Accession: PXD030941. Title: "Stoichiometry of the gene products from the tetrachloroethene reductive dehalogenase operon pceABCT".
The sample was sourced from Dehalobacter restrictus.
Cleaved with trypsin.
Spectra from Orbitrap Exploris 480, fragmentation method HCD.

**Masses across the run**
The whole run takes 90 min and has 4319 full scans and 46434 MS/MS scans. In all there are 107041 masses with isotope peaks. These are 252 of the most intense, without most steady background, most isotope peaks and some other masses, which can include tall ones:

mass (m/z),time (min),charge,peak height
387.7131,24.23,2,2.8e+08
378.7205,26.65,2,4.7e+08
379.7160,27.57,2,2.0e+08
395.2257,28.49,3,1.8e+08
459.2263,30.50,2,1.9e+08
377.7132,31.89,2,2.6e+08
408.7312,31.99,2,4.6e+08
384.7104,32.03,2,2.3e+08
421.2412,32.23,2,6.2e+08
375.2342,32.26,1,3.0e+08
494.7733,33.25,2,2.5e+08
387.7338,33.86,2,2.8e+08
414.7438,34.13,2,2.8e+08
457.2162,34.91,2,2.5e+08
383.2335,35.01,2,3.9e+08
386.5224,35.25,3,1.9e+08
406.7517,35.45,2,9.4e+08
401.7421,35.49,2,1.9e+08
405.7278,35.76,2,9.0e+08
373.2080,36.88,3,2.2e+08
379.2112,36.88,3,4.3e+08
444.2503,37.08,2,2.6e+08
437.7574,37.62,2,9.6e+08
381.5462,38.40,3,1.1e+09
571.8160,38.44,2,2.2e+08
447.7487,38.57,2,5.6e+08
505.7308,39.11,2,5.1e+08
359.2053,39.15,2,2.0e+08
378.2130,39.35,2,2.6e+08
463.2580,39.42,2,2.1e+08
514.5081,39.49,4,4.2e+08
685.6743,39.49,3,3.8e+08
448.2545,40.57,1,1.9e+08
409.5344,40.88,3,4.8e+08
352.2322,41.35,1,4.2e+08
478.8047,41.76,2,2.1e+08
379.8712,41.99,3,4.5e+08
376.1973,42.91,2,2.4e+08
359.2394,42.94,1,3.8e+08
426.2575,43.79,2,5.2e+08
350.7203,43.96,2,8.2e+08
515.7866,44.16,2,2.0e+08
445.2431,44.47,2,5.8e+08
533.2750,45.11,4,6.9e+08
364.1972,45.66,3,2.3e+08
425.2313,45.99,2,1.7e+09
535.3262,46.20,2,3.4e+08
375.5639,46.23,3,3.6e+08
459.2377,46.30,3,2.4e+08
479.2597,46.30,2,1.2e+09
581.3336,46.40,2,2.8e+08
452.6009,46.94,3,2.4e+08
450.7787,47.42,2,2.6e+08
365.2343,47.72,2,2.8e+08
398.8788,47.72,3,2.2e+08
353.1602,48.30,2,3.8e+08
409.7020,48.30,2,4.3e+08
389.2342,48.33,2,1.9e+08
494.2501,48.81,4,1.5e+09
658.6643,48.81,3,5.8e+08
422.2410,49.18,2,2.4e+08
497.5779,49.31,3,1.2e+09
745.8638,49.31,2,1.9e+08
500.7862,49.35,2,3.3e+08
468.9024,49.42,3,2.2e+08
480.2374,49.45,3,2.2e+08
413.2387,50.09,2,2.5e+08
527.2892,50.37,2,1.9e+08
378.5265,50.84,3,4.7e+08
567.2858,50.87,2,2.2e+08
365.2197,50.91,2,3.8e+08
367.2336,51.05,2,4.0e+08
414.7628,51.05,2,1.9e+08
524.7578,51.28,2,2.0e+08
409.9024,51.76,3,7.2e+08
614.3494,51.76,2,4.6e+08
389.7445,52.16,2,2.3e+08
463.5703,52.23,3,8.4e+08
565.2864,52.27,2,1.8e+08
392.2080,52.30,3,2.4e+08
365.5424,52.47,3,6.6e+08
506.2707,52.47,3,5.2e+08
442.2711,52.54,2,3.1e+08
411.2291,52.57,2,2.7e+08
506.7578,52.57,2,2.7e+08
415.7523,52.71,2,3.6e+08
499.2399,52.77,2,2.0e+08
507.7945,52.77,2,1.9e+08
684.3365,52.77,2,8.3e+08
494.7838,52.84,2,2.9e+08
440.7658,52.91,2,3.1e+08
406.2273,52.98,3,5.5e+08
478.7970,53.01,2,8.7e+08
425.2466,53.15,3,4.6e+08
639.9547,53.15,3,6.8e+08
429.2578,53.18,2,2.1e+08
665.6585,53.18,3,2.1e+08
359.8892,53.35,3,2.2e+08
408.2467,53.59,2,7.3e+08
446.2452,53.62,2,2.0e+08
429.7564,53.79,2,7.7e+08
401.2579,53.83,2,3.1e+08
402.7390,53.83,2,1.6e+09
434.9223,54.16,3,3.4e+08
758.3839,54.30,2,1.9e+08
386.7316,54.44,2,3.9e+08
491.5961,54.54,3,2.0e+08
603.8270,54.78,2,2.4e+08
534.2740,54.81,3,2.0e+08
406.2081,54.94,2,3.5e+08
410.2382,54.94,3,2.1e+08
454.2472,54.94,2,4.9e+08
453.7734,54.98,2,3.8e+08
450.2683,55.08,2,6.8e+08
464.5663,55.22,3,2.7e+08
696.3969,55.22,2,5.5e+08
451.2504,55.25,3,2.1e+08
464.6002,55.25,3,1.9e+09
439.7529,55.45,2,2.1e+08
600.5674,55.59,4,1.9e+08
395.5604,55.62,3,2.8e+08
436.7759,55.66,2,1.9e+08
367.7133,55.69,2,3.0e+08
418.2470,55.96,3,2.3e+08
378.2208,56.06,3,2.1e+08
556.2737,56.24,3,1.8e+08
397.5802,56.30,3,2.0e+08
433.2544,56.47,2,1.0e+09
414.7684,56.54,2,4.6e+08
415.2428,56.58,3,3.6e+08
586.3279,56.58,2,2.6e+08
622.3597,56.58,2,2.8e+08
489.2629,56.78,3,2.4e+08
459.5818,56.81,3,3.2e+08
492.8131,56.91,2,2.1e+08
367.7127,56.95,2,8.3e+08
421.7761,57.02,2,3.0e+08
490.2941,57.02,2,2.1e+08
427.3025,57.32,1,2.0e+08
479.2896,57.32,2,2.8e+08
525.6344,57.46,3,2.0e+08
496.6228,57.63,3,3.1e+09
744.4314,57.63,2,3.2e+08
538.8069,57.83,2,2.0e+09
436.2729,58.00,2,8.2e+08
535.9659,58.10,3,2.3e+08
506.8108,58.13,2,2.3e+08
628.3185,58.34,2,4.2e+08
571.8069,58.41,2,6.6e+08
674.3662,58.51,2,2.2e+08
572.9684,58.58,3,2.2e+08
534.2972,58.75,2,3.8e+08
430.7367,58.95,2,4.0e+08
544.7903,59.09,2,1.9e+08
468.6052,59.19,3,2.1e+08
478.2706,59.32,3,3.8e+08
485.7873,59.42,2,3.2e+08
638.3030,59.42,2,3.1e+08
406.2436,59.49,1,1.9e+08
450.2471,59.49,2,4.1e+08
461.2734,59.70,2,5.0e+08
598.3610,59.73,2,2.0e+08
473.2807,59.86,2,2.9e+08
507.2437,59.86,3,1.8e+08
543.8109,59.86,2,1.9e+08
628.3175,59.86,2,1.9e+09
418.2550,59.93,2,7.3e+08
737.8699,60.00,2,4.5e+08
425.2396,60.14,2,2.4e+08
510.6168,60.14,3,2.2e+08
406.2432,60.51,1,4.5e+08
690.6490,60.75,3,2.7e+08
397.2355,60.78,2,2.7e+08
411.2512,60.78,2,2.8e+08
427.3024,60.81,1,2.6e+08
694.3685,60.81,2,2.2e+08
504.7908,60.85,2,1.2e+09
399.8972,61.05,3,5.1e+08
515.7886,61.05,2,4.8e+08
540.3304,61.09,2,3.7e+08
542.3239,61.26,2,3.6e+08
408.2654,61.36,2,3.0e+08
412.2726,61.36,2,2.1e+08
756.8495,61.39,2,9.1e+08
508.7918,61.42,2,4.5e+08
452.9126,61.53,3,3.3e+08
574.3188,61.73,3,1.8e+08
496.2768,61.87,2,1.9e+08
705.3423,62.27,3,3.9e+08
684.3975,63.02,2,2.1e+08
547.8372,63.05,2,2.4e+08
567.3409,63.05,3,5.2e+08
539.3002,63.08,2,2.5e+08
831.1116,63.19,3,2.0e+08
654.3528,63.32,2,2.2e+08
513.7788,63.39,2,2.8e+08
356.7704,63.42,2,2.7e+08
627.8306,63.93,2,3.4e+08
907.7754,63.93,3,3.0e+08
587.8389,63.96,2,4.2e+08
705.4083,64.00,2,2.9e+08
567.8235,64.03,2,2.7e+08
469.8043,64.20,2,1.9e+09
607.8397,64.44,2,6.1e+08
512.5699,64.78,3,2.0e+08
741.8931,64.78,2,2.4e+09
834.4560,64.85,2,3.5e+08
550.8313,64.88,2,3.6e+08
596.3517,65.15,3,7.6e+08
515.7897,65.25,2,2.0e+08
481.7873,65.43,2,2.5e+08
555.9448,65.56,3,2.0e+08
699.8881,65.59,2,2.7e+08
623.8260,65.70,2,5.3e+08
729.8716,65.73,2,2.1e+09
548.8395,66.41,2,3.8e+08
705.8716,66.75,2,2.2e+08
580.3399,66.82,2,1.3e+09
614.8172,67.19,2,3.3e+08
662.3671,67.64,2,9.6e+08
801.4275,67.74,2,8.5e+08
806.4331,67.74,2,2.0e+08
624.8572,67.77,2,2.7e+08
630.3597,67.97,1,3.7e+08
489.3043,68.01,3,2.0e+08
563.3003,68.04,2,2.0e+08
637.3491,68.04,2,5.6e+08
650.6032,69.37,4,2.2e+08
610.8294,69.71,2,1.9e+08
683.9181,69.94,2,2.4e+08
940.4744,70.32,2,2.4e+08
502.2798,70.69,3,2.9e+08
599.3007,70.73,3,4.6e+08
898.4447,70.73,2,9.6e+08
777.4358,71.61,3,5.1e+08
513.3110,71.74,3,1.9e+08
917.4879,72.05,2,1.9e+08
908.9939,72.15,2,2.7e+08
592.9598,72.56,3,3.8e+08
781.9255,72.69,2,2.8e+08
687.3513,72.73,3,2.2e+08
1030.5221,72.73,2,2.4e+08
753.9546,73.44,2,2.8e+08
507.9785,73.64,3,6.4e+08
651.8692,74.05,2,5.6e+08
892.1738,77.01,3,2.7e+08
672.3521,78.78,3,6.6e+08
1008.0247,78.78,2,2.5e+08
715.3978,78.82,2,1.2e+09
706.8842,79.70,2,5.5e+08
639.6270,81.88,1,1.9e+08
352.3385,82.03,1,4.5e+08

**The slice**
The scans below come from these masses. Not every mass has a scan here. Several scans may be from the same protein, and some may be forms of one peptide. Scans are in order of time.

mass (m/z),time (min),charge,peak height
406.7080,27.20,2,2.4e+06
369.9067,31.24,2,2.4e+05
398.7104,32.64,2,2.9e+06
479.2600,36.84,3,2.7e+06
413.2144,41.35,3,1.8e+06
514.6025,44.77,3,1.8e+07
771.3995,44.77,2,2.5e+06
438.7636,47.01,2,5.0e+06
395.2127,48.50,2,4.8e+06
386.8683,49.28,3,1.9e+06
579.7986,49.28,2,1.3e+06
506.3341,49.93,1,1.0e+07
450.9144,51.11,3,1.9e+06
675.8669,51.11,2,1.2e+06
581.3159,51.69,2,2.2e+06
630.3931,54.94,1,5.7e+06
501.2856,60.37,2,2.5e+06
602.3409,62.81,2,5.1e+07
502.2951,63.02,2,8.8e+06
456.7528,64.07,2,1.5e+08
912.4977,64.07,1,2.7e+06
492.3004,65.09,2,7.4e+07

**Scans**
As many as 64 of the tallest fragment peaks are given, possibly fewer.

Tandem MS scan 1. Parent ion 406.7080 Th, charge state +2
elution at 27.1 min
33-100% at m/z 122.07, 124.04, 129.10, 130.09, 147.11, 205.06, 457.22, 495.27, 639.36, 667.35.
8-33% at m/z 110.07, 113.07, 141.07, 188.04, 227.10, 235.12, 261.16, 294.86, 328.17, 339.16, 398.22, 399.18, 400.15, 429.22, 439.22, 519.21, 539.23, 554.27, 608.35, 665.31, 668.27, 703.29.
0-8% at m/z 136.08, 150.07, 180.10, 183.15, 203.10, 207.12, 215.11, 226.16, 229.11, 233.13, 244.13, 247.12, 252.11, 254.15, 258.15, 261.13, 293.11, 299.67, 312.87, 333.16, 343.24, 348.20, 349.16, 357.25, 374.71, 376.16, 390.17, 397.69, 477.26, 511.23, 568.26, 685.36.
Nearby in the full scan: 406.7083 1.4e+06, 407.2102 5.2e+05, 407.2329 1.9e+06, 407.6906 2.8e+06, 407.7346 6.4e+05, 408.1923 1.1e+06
Proposed sequence: GM(+15.99)LPHNK - near certain
Fragment assignments: y1 = 147.11 | y2 = 261.16 | y3 = 398.22 | y4 = 495.27 | y5 = 608.35 | b2 = 205.06 | y1-H2O = 129.10 | y1-NH3 = 130.09 | y2-NH3 = 244.13 | y4-H2O = 477.26 | b2-CH4SO = 141.07 | b3-CH4SO = 254.15 | parent-CH4SO 2+ = 374.71 | internal LPH = 348.20 | internal PHN = 349.16 | H immonium = 110.07

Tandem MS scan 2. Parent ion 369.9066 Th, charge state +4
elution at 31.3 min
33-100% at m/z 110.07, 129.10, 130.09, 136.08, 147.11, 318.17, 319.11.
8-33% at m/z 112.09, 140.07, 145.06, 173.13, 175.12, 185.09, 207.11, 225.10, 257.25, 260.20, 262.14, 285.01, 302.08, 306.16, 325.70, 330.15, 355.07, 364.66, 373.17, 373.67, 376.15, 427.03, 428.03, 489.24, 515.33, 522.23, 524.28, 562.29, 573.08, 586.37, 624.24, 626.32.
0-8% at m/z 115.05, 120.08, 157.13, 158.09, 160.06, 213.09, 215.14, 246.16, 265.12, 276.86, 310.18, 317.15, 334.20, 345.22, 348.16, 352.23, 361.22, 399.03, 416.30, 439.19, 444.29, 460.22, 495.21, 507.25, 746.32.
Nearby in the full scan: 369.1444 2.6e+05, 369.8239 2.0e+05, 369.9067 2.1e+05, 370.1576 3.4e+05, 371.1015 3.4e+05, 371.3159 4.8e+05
Proposed sequence: no confident match

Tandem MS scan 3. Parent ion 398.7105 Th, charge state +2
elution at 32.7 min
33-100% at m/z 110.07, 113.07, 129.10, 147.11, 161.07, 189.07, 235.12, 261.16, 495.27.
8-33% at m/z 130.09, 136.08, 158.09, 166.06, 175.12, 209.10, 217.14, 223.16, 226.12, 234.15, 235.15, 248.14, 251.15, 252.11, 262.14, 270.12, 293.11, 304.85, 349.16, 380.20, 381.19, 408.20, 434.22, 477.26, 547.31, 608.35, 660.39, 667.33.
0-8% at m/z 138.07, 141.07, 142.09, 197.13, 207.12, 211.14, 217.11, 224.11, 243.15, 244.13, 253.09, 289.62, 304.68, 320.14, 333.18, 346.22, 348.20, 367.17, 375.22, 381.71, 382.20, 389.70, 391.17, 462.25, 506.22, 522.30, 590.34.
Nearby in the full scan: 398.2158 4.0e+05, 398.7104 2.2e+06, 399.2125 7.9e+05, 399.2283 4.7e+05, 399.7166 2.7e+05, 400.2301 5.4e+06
Compared with scan 1, this peptide measures about 16.00 Da lighter. Shared peaks include that scan's y1, y2, y4 and y5. Moved by the same mass: scan 1's b2 to 189.07.
Proposed sequence: GMLPHNK - likely
Fragment assignments: y1 = 147.11 | y2 = 261.16 | y4 = 495.27 | y4 2+ = 248.14 | y5 = 608.35 | y5 2+ = 304.68 | b2 = 189.07 | y1-H2O = 129.10 | y1-NH3 = 130.09 | y2-H2O = 243.15 | y2-NH3 = 244.13 | y3-H2O = 380.20 | y3-NH3 = 381.19 | y4-H2O = 477.26 | a2 = 161.07 | parent-H2O 2+ = 389.70 | internal PH-CO = 207.12 | internal LP = 211.14 | internal HN-CO = 224.11 | internal PH = 235.12 | internal HN = 252.11 | internal LPH = 348.20 | internal PHN = 349.16 | internal LPHN = 462.25 | H immonium = 110.07
Apparently also in the isolation window: HLLTGEK, charge 2, m/z 399.23; its peaks: b2 = 251.15 | y3 = 333.18 | y4 = 434.22 | b5 = 522.30 | y5 = 547.31 | y6 = 660.39

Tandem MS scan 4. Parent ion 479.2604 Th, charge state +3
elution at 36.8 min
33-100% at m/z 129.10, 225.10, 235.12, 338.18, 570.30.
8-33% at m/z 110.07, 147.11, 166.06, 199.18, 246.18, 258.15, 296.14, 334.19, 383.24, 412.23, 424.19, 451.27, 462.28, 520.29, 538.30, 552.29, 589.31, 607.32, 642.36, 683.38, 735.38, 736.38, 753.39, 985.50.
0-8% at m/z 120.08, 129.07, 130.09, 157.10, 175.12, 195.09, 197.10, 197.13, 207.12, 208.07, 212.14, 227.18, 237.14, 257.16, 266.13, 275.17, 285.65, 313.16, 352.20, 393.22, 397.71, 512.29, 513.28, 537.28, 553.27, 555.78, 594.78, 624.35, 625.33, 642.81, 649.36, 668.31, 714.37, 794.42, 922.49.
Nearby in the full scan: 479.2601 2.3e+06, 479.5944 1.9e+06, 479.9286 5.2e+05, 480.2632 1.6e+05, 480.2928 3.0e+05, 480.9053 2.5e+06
Proposed sequence: SHIISSQIGTHQK - near certain
Protein: tRNA N6-adenosine threonylcarbamoyltransferase (tsaD, A0A857DLM0)
Fragment assignments: y1 = 147.11 | y2 = 275.17 | y3 = 412.23 | y4 = 513.28 | y5 = 570.30 | y5 2+ = 285.65 | y6 = 683.38 | y9 = 985.50 | b2 = 225.10 | b3 = 338.18 | b4 = 451.27 | b5 = 538.30 | b6 = 625.33 | b7 = 753.39 | y1-H2O = 129.10 | y1-NH3 = 130.09 | y2-H2O = 257.16 | y2-NH3 = 258.15 | y5-H2O = 552.29 | y5-NH3 = 553.27 | y7-NH3 = 794.42 | y7-NH3 2+ = 397.71 | b5-H2O = 520.29 | b6-H2O = 607.32 | b7-H2O = 735.38 | a2 = 197.10 | internal II-CO = 199.18 | internal II = 227.18 | internal HQ = 266.13 | internal GTH = 296.14 | internal GTHQ = 424.19 | H immonium = 110.07

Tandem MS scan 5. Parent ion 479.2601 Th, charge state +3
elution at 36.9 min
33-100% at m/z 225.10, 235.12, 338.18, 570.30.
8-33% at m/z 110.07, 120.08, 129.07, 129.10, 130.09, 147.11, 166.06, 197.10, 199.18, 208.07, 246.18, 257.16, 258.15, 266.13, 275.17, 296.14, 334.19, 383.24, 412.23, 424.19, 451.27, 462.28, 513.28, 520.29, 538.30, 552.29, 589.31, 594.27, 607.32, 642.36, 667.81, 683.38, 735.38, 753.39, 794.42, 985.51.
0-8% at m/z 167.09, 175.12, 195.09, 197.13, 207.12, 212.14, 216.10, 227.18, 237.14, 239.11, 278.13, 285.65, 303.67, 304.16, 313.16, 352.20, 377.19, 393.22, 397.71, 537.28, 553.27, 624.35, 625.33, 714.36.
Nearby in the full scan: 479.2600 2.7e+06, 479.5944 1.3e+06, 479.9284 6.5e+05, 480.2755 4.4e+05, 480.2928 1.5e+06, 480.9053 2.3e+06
Same precursor as scan 4 and at about the same time. Shared peaks include scan 4's y1, y2, y3, y4, y5, y5 2+, y6 and y9.
Proposed sequence: SHIISSQIGTHQK - near certain
Protein: tRNA N6-adenosine threonylcarbamoyltransferase (tsaD, A0A857DLM0)
Fragment assignments: y1 = 147.11 | y2 = 275.17 | y3 = 412.23 | y4 = 513.28 | y5 = 570.30 | y5 2+ = 285.65 | y6 = 683.38 | y9 = 985.51 | b2 = 225.10 | b3 = 338.18 | b4 = 451.27 | b5 = 538.30 | b6 = 625.33 | b7 = 753.39 | b7 2+ = 377.19 | y1-H2O = 129.10 | y1-NH3 = 130.09 | y2-H2O = 257.16 | y2-NH3 = 258.15 | y5-H2O = 552.29 | y5-NH3 = 553.27 | y7-NH3 = 794.42 | y7-NH3 2+ = 397.71 | b5-H2O = 520.29 | b6-H2O = 607.32 | b6-H2O 2+ = 304.16 | b7-H2O = 735.38 | a2 = 197.10 | internal II-CO = 199.18 | internal SQ = 216.10 | internal II = 227.18 | internal TH = 239.11 | internal HQ = 266.13 | internal GTH-H2O = 278.13 | internal GTH = 296.14 | internal GTHQ = 424.19 | H immonium = 110.07

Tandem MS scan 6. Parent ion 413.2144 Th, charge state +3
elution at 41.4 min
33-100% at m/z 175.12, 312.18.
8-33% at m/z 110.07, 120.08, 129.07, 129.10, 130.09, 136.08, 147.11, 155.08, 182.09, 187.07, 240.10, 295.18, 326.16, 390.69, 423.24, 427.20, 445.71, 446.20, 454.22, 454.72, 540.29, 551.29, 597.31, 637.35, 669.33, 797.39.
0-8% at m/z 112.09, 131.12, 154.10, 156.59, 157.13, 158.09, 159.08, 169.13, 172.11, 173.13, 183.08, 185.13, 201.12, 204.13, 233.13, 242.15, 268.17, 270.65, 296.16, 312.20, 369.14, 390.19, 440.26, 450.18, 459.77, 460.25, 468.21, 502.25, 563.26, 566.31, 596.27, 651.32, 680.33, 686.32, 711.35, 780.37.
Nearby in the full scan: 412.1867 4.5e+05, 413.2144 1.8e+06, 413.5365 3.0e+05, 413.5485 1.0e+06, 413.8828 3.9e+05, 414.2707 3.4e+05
Proposed sequence: QALQQELDHR - near certain
Protein: tRNA N6-adenosine threonylcarbamoyltransferase (tsaD, A0A857DLM0)
Fragment assignments: y1 = 175.12 | y2 = 312.18 | y2 2+ = 156.59 | y3 = 427.20 | y4 = 540.29 | y4 2+ = 270.65 | y5 = 669.33 | y6 = 797.39 | y1-NH3 = 158.09 | y5-H2O = 651.32 | y5-H2O 2+ = 326.16 | y6-NH3 = 780.37 | y6-H2O 2+ = 390.19 | y6-NH3 2+ = 390.69 | y7-H2O 2+ = 454.22 | y7-NH3 2+ = 454.72 | b2-H2O = 182.09 | b2-NH3 = 183.08 | b3-H2O = 295.18 | b3-NH3 = 296.16 | b4-H2O = 423.24 | b5-H2O = 551.29 | b6-H2O = 680.33 | a2 = 172.11 | internal AL-CO = 157.13 | internal AL = 185.13 | internal LQ = 242.15 | H immonium = 110.07 | R-NH3 immonium = 112.09

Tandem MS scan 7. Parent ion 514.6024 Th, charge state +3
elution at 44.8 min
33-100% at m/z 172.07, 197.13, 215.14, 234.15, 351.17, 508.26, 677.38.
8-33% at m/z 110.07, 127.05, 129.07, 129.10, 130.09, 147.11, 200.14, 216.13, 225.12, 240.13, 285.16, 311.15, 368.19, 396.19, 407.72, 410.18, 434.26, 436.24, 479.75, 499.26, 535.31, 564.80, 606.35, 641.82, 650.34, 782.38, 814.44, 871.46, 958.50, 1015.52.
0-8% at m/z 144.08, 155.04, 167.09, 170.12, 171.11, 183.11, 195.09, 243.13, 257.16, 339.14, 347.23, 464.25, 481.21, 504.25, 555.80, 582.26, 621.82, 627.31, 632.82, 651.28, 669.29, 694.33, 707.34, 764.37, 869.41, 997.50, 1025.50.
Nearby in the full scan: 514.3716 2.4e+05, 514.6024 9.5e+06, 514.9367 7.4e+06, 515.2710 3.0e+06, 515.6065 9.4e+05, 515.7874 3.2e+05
Proposed sequence: EIGNIGSGHAATSLSK - near certain
Protein: Chemotaxis protein CheC (GQ588_11540, A0A857DIW5)
Fragment assignments: y1 = 147.11 | y2 = 234.15 | y3 = 347.23 | y4 = 434.26 | y5 = 535.31 | y6 = 606.35 | y7 = 677.38 | y8 = 814.44 | y8 2+ = 407.72 | y9 = 871.46 | y9 2+ = 436.24 | y10 = 958.50 | y10 2+ = 479.75 | y11 = 1015.52 | y11 2+ = 508.26 | y12 2+ = 564.80 | y13 2+ = 621.82 | y14 2+ = 650.34 | b2 = 243.13 | b11 2+ = 504.25 | y1-H2O = 129.10 | y1-NH3 = 130.09 | y2-H2O = 216.13 | y11-H2O = 997.50 | y11-H2O 2+ = 499.26 | y12-H2O 2+ = 555.80 | y14-NH3 2+ = 641.82 | b2-H2O = 225.12 | b4-H2O = 396.19 | a2 = 215.14 | internal GN-CO = 144.08 | internal GH-CO = 167.09 | internal IG = 171.11 | internal GN = 172.07 | internal GH = 195.09 | internal IGN = 285.16 | internal GSGH = 339.14 | H immonium = 110.07

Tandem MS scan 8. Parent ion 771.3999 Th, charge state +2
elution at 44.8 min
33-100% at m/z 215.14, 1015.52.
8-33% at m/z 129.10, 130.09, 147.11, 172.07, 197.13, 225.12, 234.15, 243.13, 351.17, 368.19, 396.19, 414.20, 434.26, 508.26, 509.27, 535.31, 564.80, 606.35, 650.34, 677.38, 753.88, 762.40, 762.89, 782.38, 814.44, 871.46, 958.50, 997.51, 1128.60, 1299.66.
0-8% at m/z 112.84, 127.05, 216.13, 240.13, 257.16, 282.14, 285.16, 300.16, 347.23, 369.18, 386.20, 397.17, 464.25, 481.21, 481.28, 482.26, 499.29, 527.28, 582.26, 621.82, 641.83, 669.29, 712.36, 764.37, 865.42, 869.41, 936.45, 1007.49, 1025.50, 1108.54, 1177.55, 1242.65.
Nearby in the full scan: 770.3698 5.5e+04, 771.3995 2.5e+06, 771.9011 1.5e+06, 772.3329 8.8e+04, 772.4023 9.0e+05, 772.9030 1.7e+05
The same neutral mass as scan 7, in a different charge state and at about the same time. Recurring here: that scan's y8, y9, y10, y11, y11 2+, y12 2+, y13 2+ and y14 2+.
Proposed sequence: EIGNIGSGHAATSLSK - near certain
Protein: Chemotaxis protein CheC (GQ588_11540, A0A857DIW5)
Fragment assignments: y1 = 147.11 | y2 = 234.15 | y3 = 347.23 | y4 = 434.26 | y5 = 535.31 | y6 = 606.35 | y7 = 677.38 | y8 = 814.44 | y9 = 871.46 | y10 = 958.50 | y11 = 1015.52 | y11 2+ = 508.26 | y12 = 1128.60 | y12 2+ = 564.80 | y13 = 1242.65 | y13 2+ = 621.82 | y14 = 1299.66 | y14 2+ = 650.34 | b2 = 243.13 | b3 = 300.16 | b4 = 414.20 | b5 = 527.28 | b9 = 865.42 | b10 = 936.45 | b11 = 1007.49 | b12 = 1108.54 | y1-H2O = 129.10 | y1-NH3 = 130.09 | y2-H2O = 216.13 | y11-H2O = 997.51 | y14-NH3 2+ = 641.83 | b2-H2O = 225.12 | b3-H2O = 282.14 | b4-H2O = 396.19 | b4-NH3 = 397.17 | b5-H2O = 509.27 | b13-H2O = 1177.55 | a2 = 215.14 | a4 = 386.20 | a5 = 499.29 | parent-H2O 2+ = 762.40 | parent-NH3 2+ = 762.89 | internal GN = 172.07 | internal IGN = 285.16

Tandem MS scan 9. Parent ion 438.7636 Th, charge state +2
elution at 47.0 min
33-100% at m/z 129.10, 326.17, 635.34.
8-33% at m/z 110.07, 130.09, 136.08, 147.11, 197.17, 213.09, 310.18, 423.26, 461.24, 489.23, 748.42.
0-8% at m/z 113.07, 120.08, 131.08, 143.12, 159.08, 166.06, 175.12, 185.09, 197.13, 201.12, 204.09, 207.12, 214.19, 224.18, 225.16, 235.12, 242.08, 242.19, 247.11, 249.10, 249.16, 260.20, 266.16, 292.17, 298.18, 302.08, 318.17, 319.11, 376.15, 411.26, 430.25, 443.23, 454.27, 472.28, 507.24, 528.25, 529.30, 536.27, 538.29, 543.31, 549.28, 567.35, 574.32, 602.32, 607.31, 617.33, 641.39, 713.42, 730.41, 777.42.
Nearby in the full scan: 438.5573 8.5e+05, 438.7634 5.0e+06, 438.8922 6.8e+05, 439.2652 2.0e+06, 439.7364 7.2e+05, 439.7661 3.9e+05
Proposed sequence: KLPDLYK - near certain
Protein: tRNA 2-selenouridine(34) synthase MnmH (mnmH, A0A857DIU8)
Fragment assignments: y1 = 147.11 | y2 = 310.18 | y3 = 423.26 | y4 = 538.29 | y5 = 635.34 | y5 2+ = 318.17 | y6 = 748.42 | b2 = 242.19 | b4 = 454.27 | b5 = 567.35 | b6 = 730.41 | y1-H2O = 129.10 | y1-NH3 = 130.09 | y2-H2O = 292.17 | y5-H2O = 617.33 | b2-H2O = 224.18 | b2-NH3 = 225.16 | a2 = 214.19 | parent-NH3 2+ = 430.25 | internal LPD = 326.17 | internal PDLY = 489.23 | Y immonium = 136.08

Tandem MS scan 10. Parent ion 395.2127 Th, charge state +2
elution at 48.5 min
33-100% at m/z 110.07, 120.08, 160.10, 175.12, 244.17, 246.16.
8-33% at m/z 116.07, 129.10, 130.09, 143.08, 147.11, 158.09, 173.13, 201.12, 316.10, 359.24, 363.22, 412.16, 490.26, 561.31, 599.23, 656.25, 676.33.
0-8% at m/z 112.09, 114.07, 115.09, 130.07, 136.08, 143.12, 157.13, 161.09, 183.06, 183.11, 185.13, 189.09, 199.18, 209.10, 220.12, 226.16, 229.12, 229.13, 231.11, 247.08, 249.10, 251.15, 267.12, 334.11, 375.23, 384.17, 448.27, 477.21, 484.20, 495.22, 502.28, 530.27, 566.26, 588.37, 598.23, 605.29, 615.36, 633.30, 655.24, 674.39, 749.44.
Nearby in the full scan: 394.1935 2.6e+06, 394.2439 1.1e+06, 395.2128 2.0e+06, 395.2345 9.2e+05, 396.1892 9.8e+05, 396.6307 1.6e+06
Proposed sequence: IDMSVPK - very likely
Protein: Chemotaxis protein CheC (GQ588_11540, A0A857DIW5)
Fragment assignments: y1 = 147.11 | y2 = 244.17 | y5 = 561.31 | y6 = 676.33 | b2 = 229.12 | y1-H2O = 129.10 | y1-NH3 = 130.09 | y2-H2O = 226.16 | a2 = 201.12
Apparently also in the isolation window: EHLDAMDSLR, charge 3, m/z 396.19; its peaks: y1 = 175.12 | y3 = 375.23 | y4 = 490.26 | b4 = 495.22 | b5 = 566.26

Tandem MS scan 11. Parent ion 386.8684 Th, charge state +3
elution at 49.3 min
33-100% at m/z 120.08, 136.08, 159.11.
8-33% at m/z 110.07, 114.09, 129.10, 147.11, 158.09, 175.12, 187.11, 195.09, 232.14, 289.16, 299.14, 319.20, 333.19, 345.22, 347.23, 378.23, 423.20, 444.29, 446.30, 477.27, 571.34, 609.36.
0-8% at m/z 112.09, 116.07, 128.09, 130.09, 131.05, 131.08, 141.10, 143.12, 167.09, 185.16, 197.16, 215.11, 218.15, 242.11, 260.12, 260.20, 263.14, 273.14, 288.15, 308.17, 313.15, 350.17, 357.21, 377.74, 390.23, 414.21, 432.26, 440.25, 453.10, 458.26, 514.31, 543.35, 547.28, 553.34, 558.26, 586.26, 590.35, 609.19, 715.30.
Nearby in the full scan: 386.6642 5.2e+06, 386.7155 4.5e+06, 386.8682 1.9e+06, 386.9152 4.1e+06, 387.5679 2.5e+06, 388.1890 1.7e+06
Proposed sequence: GHLDYEVIGR - near certain
Protein: tRNA N6-adenosine threonylcarbamoyltransferase (tsaD, A0A857DLM0)
Fragment assignments: y1 = 175.12 | y2 = 232.14 | y3 = 345.22 | y4 = 444.29 | b2 = 195.09 | b3 = 308.17 | b4 = 423.20 | b5 = 586.26 | b6 = 715.30 | y1-NH3 = 158.09 | y2-NH3 = 215.11 | a2 = 167.09 | a5 = 558.26 | H immonium = 110.07 | R-NH3 immonium = 112.09 | Y immonium = 136.08

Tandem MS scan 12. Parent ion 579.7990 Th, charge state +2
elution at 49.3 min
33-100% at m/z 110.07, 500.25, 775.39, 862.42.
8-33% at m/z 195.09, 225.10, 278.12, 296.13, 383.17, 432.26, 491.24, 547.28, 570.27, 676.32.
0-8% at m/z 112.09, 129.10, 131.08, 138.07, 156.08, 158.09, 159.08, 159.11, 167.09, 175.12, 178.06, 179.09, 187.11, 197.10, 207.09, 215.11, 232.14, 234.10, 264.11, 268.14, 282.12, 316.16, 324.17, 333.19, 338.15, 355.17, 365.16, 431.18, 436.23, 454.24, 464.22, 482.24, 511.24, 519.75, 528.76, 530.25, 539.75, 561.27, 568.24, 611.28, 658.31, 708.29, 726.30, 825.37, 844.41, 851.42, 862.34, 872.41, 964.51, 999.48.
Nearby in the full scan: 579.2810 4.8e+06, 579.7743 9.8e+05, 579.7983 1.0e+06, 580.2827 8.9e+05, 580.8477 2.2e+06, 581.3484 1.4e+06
Same neutral mass as scan 11, in a different charge state and at about the same time. Shared peaks include scan 11's b2, y1 and y2.
Proposed sequence: GHLDYEVIGR - very likely
Protein: tRNA N6-adenosine threonylcarbamoyltransferase (tsaD, A0A857DLM0)
Fragment assignments: y1 = 175.12 | y2 = 232.14 | y7 = 851.42 | y8 = 964.51 | b2 = 195.09 | y1-NH3 = 158.09 | y2-NH3 = 215.11 | a2 = 167.09 | H immonium = 110.07 | R-NH3 immonium = 112.09

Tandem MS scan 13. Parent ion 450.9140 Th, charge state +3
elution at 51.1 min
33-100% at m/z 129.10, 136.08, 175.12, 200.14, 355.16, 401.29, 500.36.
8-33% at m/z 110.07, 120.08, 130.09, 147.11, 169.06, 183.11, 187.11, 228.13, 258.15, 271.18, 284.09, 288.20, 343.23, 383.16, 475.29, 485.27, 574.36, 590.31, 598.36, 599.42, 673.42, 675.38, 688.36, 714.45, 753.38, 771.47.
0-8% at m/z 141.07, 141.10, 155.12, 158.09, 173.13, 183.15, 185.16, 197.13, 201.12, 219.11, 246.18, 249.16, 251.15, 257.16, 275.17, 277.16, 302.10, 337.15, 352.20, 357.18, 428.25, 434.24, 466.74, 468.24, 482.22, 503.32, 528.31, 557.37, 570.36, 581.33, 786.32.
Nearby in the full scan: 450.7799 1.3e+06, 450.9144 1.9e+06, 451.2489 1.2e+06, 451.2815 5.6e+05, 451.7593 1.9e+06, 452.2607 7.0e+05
Proposed sequence: KIDQLYDSLQK - near certain
Protein: tRNA 2-selenouridine(34) synthase MnmH (mnmH, A0A857DIU8)
Fragment assignments: y1 = 147.11 | y2 = 275.17 | y4 = 475.29 | y5 = 590.31 | y6 = 753.38 | b4 = 485.27 | b5 = 598.36 | y1-H2O = 129.10 | y1-NH3 = 130.09 | y2-H2O = 257.16 | y2-NH3 = 258.15 | b4-NH3 = 468.24 | b5-NH3 = 581.33 | a5 = 570.36 | Y immonium = 136.08

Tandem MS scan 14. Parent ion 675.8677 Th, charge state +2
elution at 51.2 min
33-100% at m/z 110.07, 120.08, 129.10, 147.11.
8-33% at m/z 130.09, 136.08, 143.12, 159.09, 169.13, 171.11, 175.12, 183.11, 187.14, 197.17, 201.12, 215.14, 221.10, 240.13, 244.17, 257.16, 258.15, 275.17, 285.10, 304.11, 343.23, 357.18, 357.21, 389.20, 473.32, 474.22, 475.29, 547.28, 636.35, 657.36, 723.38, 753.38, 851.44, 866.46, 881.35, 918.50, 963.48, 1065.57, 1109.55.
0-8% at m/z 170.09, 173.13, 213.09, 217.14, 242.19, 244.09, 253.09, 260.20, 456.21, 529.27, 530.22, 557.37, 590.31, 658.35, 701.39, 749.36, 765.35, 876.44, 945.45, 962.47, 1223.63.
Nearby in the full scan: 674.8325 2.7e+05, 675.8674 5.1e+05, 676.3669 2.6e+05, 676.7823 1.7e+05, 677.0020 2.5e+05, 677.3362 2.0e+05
The same neutral mass as scan 13, at another charge and at about the same time. The peaks in common include that scan's y1, y2, y4, y5 and y6.
Proposed sequence: KIDQLYDSLQK - near certain
Protein: tRNA 2-selenouridine(34) synthase MnmH (mnmH, A0A857DIU8)
Fragment assignments: y1 = 147.11 | y2 = 275.17 | y4 = 475.29 | y5 = 590.31 | y6 = 753.38 | y7 = 866.46 | y9 = 1109.55 | b2 = 242.19 | b3 = 357.21 | b7 = 876.44 | b8 = 963.48 | y1-H2O = 129.10 | y1-NH3 = 130.09 | y2-H2O = 257.16 | y2-NH3 = 258.15 | internal IDQ = 357.18 | Y immonium = 136.08

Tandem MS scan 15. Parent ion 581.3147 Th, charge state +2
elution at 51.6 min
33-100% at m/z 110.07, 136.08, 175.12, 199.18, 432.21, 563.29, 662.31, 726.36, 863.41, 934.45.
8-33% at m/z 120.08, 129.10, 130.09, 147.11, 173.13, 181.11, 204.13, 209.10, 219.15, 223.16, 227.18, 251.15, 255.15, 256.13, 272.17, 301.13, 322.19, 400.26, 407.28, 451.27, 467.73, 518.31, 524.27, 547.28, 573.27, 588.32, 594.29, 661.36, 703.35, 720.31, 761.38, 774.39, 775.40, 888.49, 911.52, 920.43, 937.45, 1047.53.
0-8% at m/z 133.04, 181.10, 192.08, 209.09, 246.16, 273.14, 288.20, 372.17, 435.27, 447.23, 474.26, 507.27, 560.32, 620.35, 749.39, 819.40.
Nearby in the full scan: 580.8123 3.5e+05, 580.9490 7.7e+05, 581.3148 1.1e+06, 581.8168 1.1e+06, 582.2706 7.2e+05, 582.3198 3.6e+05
Proposed sequence: SSVLNTLNSAR - very likely
Protein: tRNA N6-adenosine threonylcarbamoyltransferase (tsaD, A0A857DLM0)
Fragment assignments: y1 = 175.12 | y2 = 246.16 | y4 = 447.23 | y5 = 560.32 | y6 = 661.36 | y7 = 775.40 | y8 = 888.49 | b3-H2O = 256.13

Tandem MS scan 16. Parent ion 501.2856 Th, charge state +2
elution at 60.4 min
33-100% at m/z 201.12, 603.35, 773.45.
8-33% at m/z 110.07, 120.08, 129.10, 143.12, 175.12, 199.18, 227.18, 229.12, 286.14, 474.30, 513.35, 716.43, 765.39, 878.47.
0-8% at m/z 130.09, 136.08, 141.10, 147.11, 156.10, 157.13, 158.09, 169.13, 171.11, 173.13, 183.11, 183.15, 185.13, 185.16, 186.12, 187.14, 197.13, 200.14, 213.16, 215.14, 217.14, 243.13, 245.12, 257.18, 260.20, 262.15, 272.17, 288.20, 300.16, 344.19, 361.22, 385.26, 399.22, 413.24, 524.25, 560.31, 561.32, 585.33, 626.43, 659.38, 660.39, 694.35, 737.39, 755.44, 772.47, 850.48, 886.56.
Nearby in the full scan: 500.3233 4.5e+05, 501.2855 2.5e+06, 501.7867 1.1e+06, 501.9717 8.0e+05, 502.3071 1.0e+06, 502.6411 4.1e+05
Proposed sequence: DIGLEIVSR - near certain
Protein: tRNA 2-selenouridine(34) synthase MnmH (mnmH, A0A857DIU8)
Fragment assignments: y1 = 175.12 | y2 = 262.15 | y3 = 361.22 | y4 = 474.30 | y5 = 603.35 | y6 = 716.43 | y7 = 773.45 | b2 = 229.12 | b3 = 286.14 | b4 = 399.22 | y1-NH3 = 158.09 | y2-NH3 = 245.12 | y3-NH3 = 344.19 | y5-H2O = 585.33 | y7-H2O = 755.44 | a2 = 201.12 | internal IG-CO = 143.12 | internal IG = 171.11 | internal IV-CO = 185.16 | internal IV = 213.16 | internal LE-CO = 215.14 | internal LE = 243.13 | internal GLE = 300.16 | internal IGLE = 413.24

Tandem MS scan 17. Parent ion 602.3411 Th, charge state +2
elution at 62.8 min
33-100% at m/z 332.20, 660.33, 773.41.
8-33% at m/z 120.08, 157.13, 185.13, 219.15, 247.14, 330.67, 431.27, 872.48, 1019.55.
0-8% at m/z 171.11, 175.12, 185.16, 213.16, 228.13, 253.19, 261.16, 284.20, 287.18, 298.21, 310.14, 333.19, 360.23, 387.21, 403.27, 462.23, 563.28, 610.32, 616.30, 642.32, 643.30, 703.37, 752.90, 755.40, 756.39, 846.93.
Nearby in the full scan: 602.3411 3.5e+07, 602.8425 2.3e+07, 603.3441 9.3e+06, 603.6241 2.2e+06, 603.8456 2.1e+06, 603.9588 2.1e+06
Proposed sequence: AIFVLPTESAR - near certain
Protein: Chemotaxis protein CheC (GQ588_11540, A0A857DIW5)
Fragment assignments: y1 = 175.12 | y3 = 333.19 | y4 = 462.23 | y5 = 563.28 | y6 = 660.33 | y6 2+ = 330.67 | y7 = 773.41 | y7 2+ = 387.21 | y8 = 872.48 | y9 = 1019.55 | b2 = 185.13 | b3 = 332.20 | b4 = 431.27 | y6-H2O = 642.32 | y6-NH3 = 643.30 | y7-H2O = 755.40 | y7-NH3 = 756.39 | a2 = 157.13 | a4 = 403.27 | internal VL-CO = 185.16 | internal VL = 213.16 | internal FV-CO = 219.15 | internal FV = 247.14 | internal IF = 261.16 | internal IFV = 360.23 | F immonium = 120.08

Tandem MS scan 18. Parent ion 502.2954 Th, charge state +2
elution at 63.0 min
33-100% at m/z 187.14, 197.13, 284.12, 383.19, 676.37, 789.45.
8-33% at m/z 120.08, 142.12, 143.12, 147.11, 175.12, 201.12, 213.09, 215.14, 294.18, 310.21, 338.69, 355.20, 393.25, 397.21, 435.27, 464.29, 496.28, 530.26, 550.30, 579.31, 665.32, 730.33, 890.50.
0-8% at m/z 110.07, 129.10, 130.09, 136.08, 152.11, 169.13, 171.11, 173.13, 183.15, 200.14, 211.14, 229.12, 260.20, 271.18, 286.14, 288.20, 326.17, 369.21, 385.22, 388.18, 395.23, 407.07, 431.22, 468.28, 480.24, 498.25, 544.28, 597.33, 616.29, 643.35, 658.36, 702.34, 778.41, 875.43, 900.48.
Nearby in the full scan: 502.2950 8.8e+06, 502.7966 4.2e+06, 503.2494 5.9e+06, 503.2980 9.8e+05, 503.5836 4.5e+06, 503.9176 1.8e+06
Proposed sequence: ITLPDAVFK - near certain
Protein: tRNA 2-selenouridine(34) synthase MnmH (mnmH, A0A857DIU8)
Fragment assignments: y1 = 147.11 | y2 = 294.18 | y3 = 393.25 | y4 = 464.29 | y5 = 579.31 | y6 = 676.37 | y6 2+ = 338.69 | y7 = 789.45 | y7 2+ = 395.23 | y8 = 890.50 | b2 = 215.14 | y1-H2O = 129.10 | y1-NH3 = 130.09 | y6-H2O = 658.36 | b2-H2O = 197.13 | b3-H2O = 310.21 | a2 = 187.14 | internal AV-CO = 143.12 | internal AV = 171.11 | internal LP-CO = 183.15 | internal LP = 211.14 | internal PD = 213.09 | internal PDA = 284.12 | internal DAV = 286.14 | internal LPD = 326.17 | internal PDAV = 383.19 | internal LPDA = 397.21 | internal PDAVF = 530.26 | F immonium = 120.08
Apparently also in the isolation window: RC(+57.02)ADINLDDFLR, charge 3, m/z 503.25; its peaks: y1 = 175.12 | y2 = 288.20 | b3 = 388.18 | y3 = 435.27 | y4 = 550.30 | b5 = 616.29 | y5 = 665.32 | b6 = 730.33 | y6 = 778.41

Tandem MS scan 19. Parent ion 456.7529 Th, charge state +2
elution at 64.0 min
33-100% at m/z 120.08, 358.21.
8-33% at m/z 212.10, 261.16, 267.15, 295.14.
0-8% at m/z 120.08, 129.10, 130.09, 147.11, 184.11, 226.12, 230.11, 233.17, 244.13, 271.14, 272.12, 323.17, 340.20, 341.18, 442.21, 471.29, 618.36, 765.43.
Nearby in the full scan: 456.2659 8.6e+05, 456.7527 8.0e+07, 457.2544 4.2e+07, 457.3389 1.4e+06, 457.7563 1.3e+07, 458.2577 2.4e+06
Proposed sequence: FFFIPNK - near certain
Protein: Chemotaxis protein CheC (GQ588_11540, A0A857DIW5)
Fragment assignments: y1 = 147.11 | y2 = 261.16 | y3 = 358.21 | y4 = 471.29 | y5 = 618.36 | y6 = 765.43 | b2 = 295.14 | b3 = 442.21 | y1-H2O = 129.10 | y1-NH3 = 130.09 | y2-NH3 = 244.13 | y3-H2O = 340.20 | y3-NH3 = 341.18 | a2 = 267.15 | internal PN-CO = 184.11 | internal PN = 212.10 | F immonium = 120.08

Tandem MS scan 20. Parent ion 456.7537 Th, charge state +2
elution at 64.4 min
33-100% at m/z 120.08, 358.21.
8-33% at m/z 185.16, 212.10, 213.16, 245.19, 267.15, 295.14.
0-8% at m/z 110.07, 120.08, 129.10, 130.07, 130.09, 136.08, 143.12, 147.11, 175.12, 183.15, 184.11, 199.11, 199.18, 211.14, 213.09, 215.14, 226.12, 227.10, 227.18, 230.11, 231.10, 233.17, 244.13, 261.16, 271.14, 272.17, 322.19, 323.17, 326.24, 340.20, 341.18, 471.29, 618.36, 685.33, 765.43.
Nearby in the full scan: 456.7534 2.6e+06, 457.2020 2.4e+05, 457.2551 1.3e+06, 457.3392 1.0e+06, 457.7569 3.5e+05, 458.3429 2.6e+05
Same precursor as scan 19 and at about the same time. The peaks in common include that scan's b2, y1, y2, y3, y4, y5 and y6.
Proposed sequence: FFFIPNK - near certain
Protein: Chemotaxis protein CheC (GQ588_11540, A0A857DIW5)
Fragment assignments: y1 = 147.11 | y2 = 261.16 | y3 = 358.21 | y4 = 471.29 | y5 = 618.36 | y6 = 765.43 | b2 = 295.14 | y1-H2O = 129.10 | y1-NH3 = 130.09 | y2-NH3 = 244.13 | y3-H2O = 340.20 | y3-NH3 = 341.18 | a2 = 267.15 | internal IP-CO = 183.15 | internal PN-CO = 184.11 | internal IP = 211.14 | internal PN = 212.10 | F immonium = 120.08

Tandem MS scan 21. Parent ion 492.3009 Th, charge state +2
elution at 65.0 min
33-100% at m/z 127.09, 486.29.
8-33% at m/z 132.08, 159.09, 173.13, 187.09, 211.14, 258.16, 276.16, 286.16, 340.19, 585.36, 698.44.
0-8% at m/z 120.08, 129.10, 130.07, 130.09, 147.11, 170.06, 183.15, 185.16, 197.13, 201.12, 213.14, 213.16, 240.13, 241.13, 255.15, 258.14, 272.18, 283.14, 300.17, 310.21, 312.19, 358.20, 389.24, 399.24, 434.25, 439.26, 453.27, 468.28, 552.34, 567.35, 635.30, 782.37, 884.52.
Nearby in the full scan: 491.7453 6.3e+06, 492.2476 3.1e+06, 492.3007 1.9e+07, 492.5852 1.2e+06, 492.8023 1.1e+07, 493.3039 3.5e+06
Proposed sequence: VWLVPLEK - near certain
Protein: Chemotaxis protein CheC (GQ588_11540, A0A857DIW5)
Fragment assignments: y1 = 147.11 | y2 = 276.16 | y3 = 389.24 | y4 = 486.29 | y5 = 585.36 | y6 = 698.44 | y7 = 884.52 | b2 = 286.16 | b3 = 399.24 | y1-H2O = 129.10 | y1-NH3 = 130.09 | y2-H2O = 258.14 | y4-H2O = 468.28 | y5-H2O = 567.35 | y7-NH3 2+ = 434.25 | a2 = 258.16 | internal PL-CO = 183.15 | internal LV-CO = 185.16 | internal VP = 197.13 | internal PL = 211.14 | internal LV = 213.16 | internal WL-CO = 272.18 | internal WL = 300.17 | internal LVP = 310.21 | internal PLE = 340.19 | internal VPLE = 439.26 | W immonium = 159.09

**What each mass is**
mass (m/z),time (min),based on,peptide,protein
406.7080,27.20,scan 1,GM(+15.99)LPHNK,-
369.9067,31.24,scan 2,unassigned,-
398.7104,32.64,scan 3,GMLPHNK (uncertain),-
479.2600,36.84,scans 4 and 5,SHIISSQIGTHQK,tsaD
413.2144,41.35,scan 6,QALQQELDHR,tsaD
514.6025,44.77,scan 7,EIGNIGSGHAATSLSK,Chemotaxis protein CheC (A0A857DIW5)
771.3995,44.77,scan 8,EIGNIGSGHAATSLSK,Chemotaxis protein CheC (A0A857DIW5)
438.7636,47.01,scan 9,KLPDLYK,mnmH
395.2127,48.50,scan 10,IDMSVPK,Chemotaxis protein CheC (A0A857DIW5)
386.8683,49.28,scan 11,GHLDYEVIGR,tsaD
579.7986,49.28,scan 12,GHLDYEVIGR,tsaD
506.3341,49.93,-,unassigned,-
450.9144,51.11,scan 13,KIDQLYDSLQK,mnmH
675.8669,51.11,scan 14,KIDQLYDSLQK,mnmH
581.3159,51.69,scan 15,SSVLNTLNSAR,tsaD
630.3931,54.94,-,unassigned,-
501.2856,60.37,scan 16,DIGLEIVSR,mnmH
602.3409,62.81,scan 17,AIFVLPTESAR,Chemotaxis protein CheC (A0A857DIW5)
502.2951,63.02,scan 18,ITLPDAVFK,mnmH
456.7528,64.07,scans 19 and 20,FFFIPNK,Chemotaxis protein CheC (A0A857DIW5)
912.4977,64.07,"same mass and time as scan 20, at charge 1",FFFIPNK,Chemotaxis protein CheC (A0A857DIW5)
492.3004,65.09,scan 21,VWLVPLEK,Chemotaxis protein CheC (A0A857DIW5)

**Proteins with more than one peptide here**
- Scans 4, 5, 6, 11, 12 and 15: 4 peptides of tRNA N6-adenosine threonylcarbamoyltransferase (tsaD, A0A857DLM0). These scans cover residues 32-44, 153-162, 222-232 and 285-294 of its 339 residues.
- Scans 7, 8, 10, 17, 19, 20 and 21: 5 peptides of Chemotaxis protein CheC (GQ588_11540, A0A857DIW5). These scans cover residues 13-28, 34-48, 75-85 and 180-186 of its 198 residues.
- Scans 9, 13, 14, 16 and 18: 4 peptides of tRNA 2-selenouridine(34) synthase MnmH (mnmH, A0A857DIU8). These scans cover residues 63-78, 222-230 and 280-290 of its 347 residues.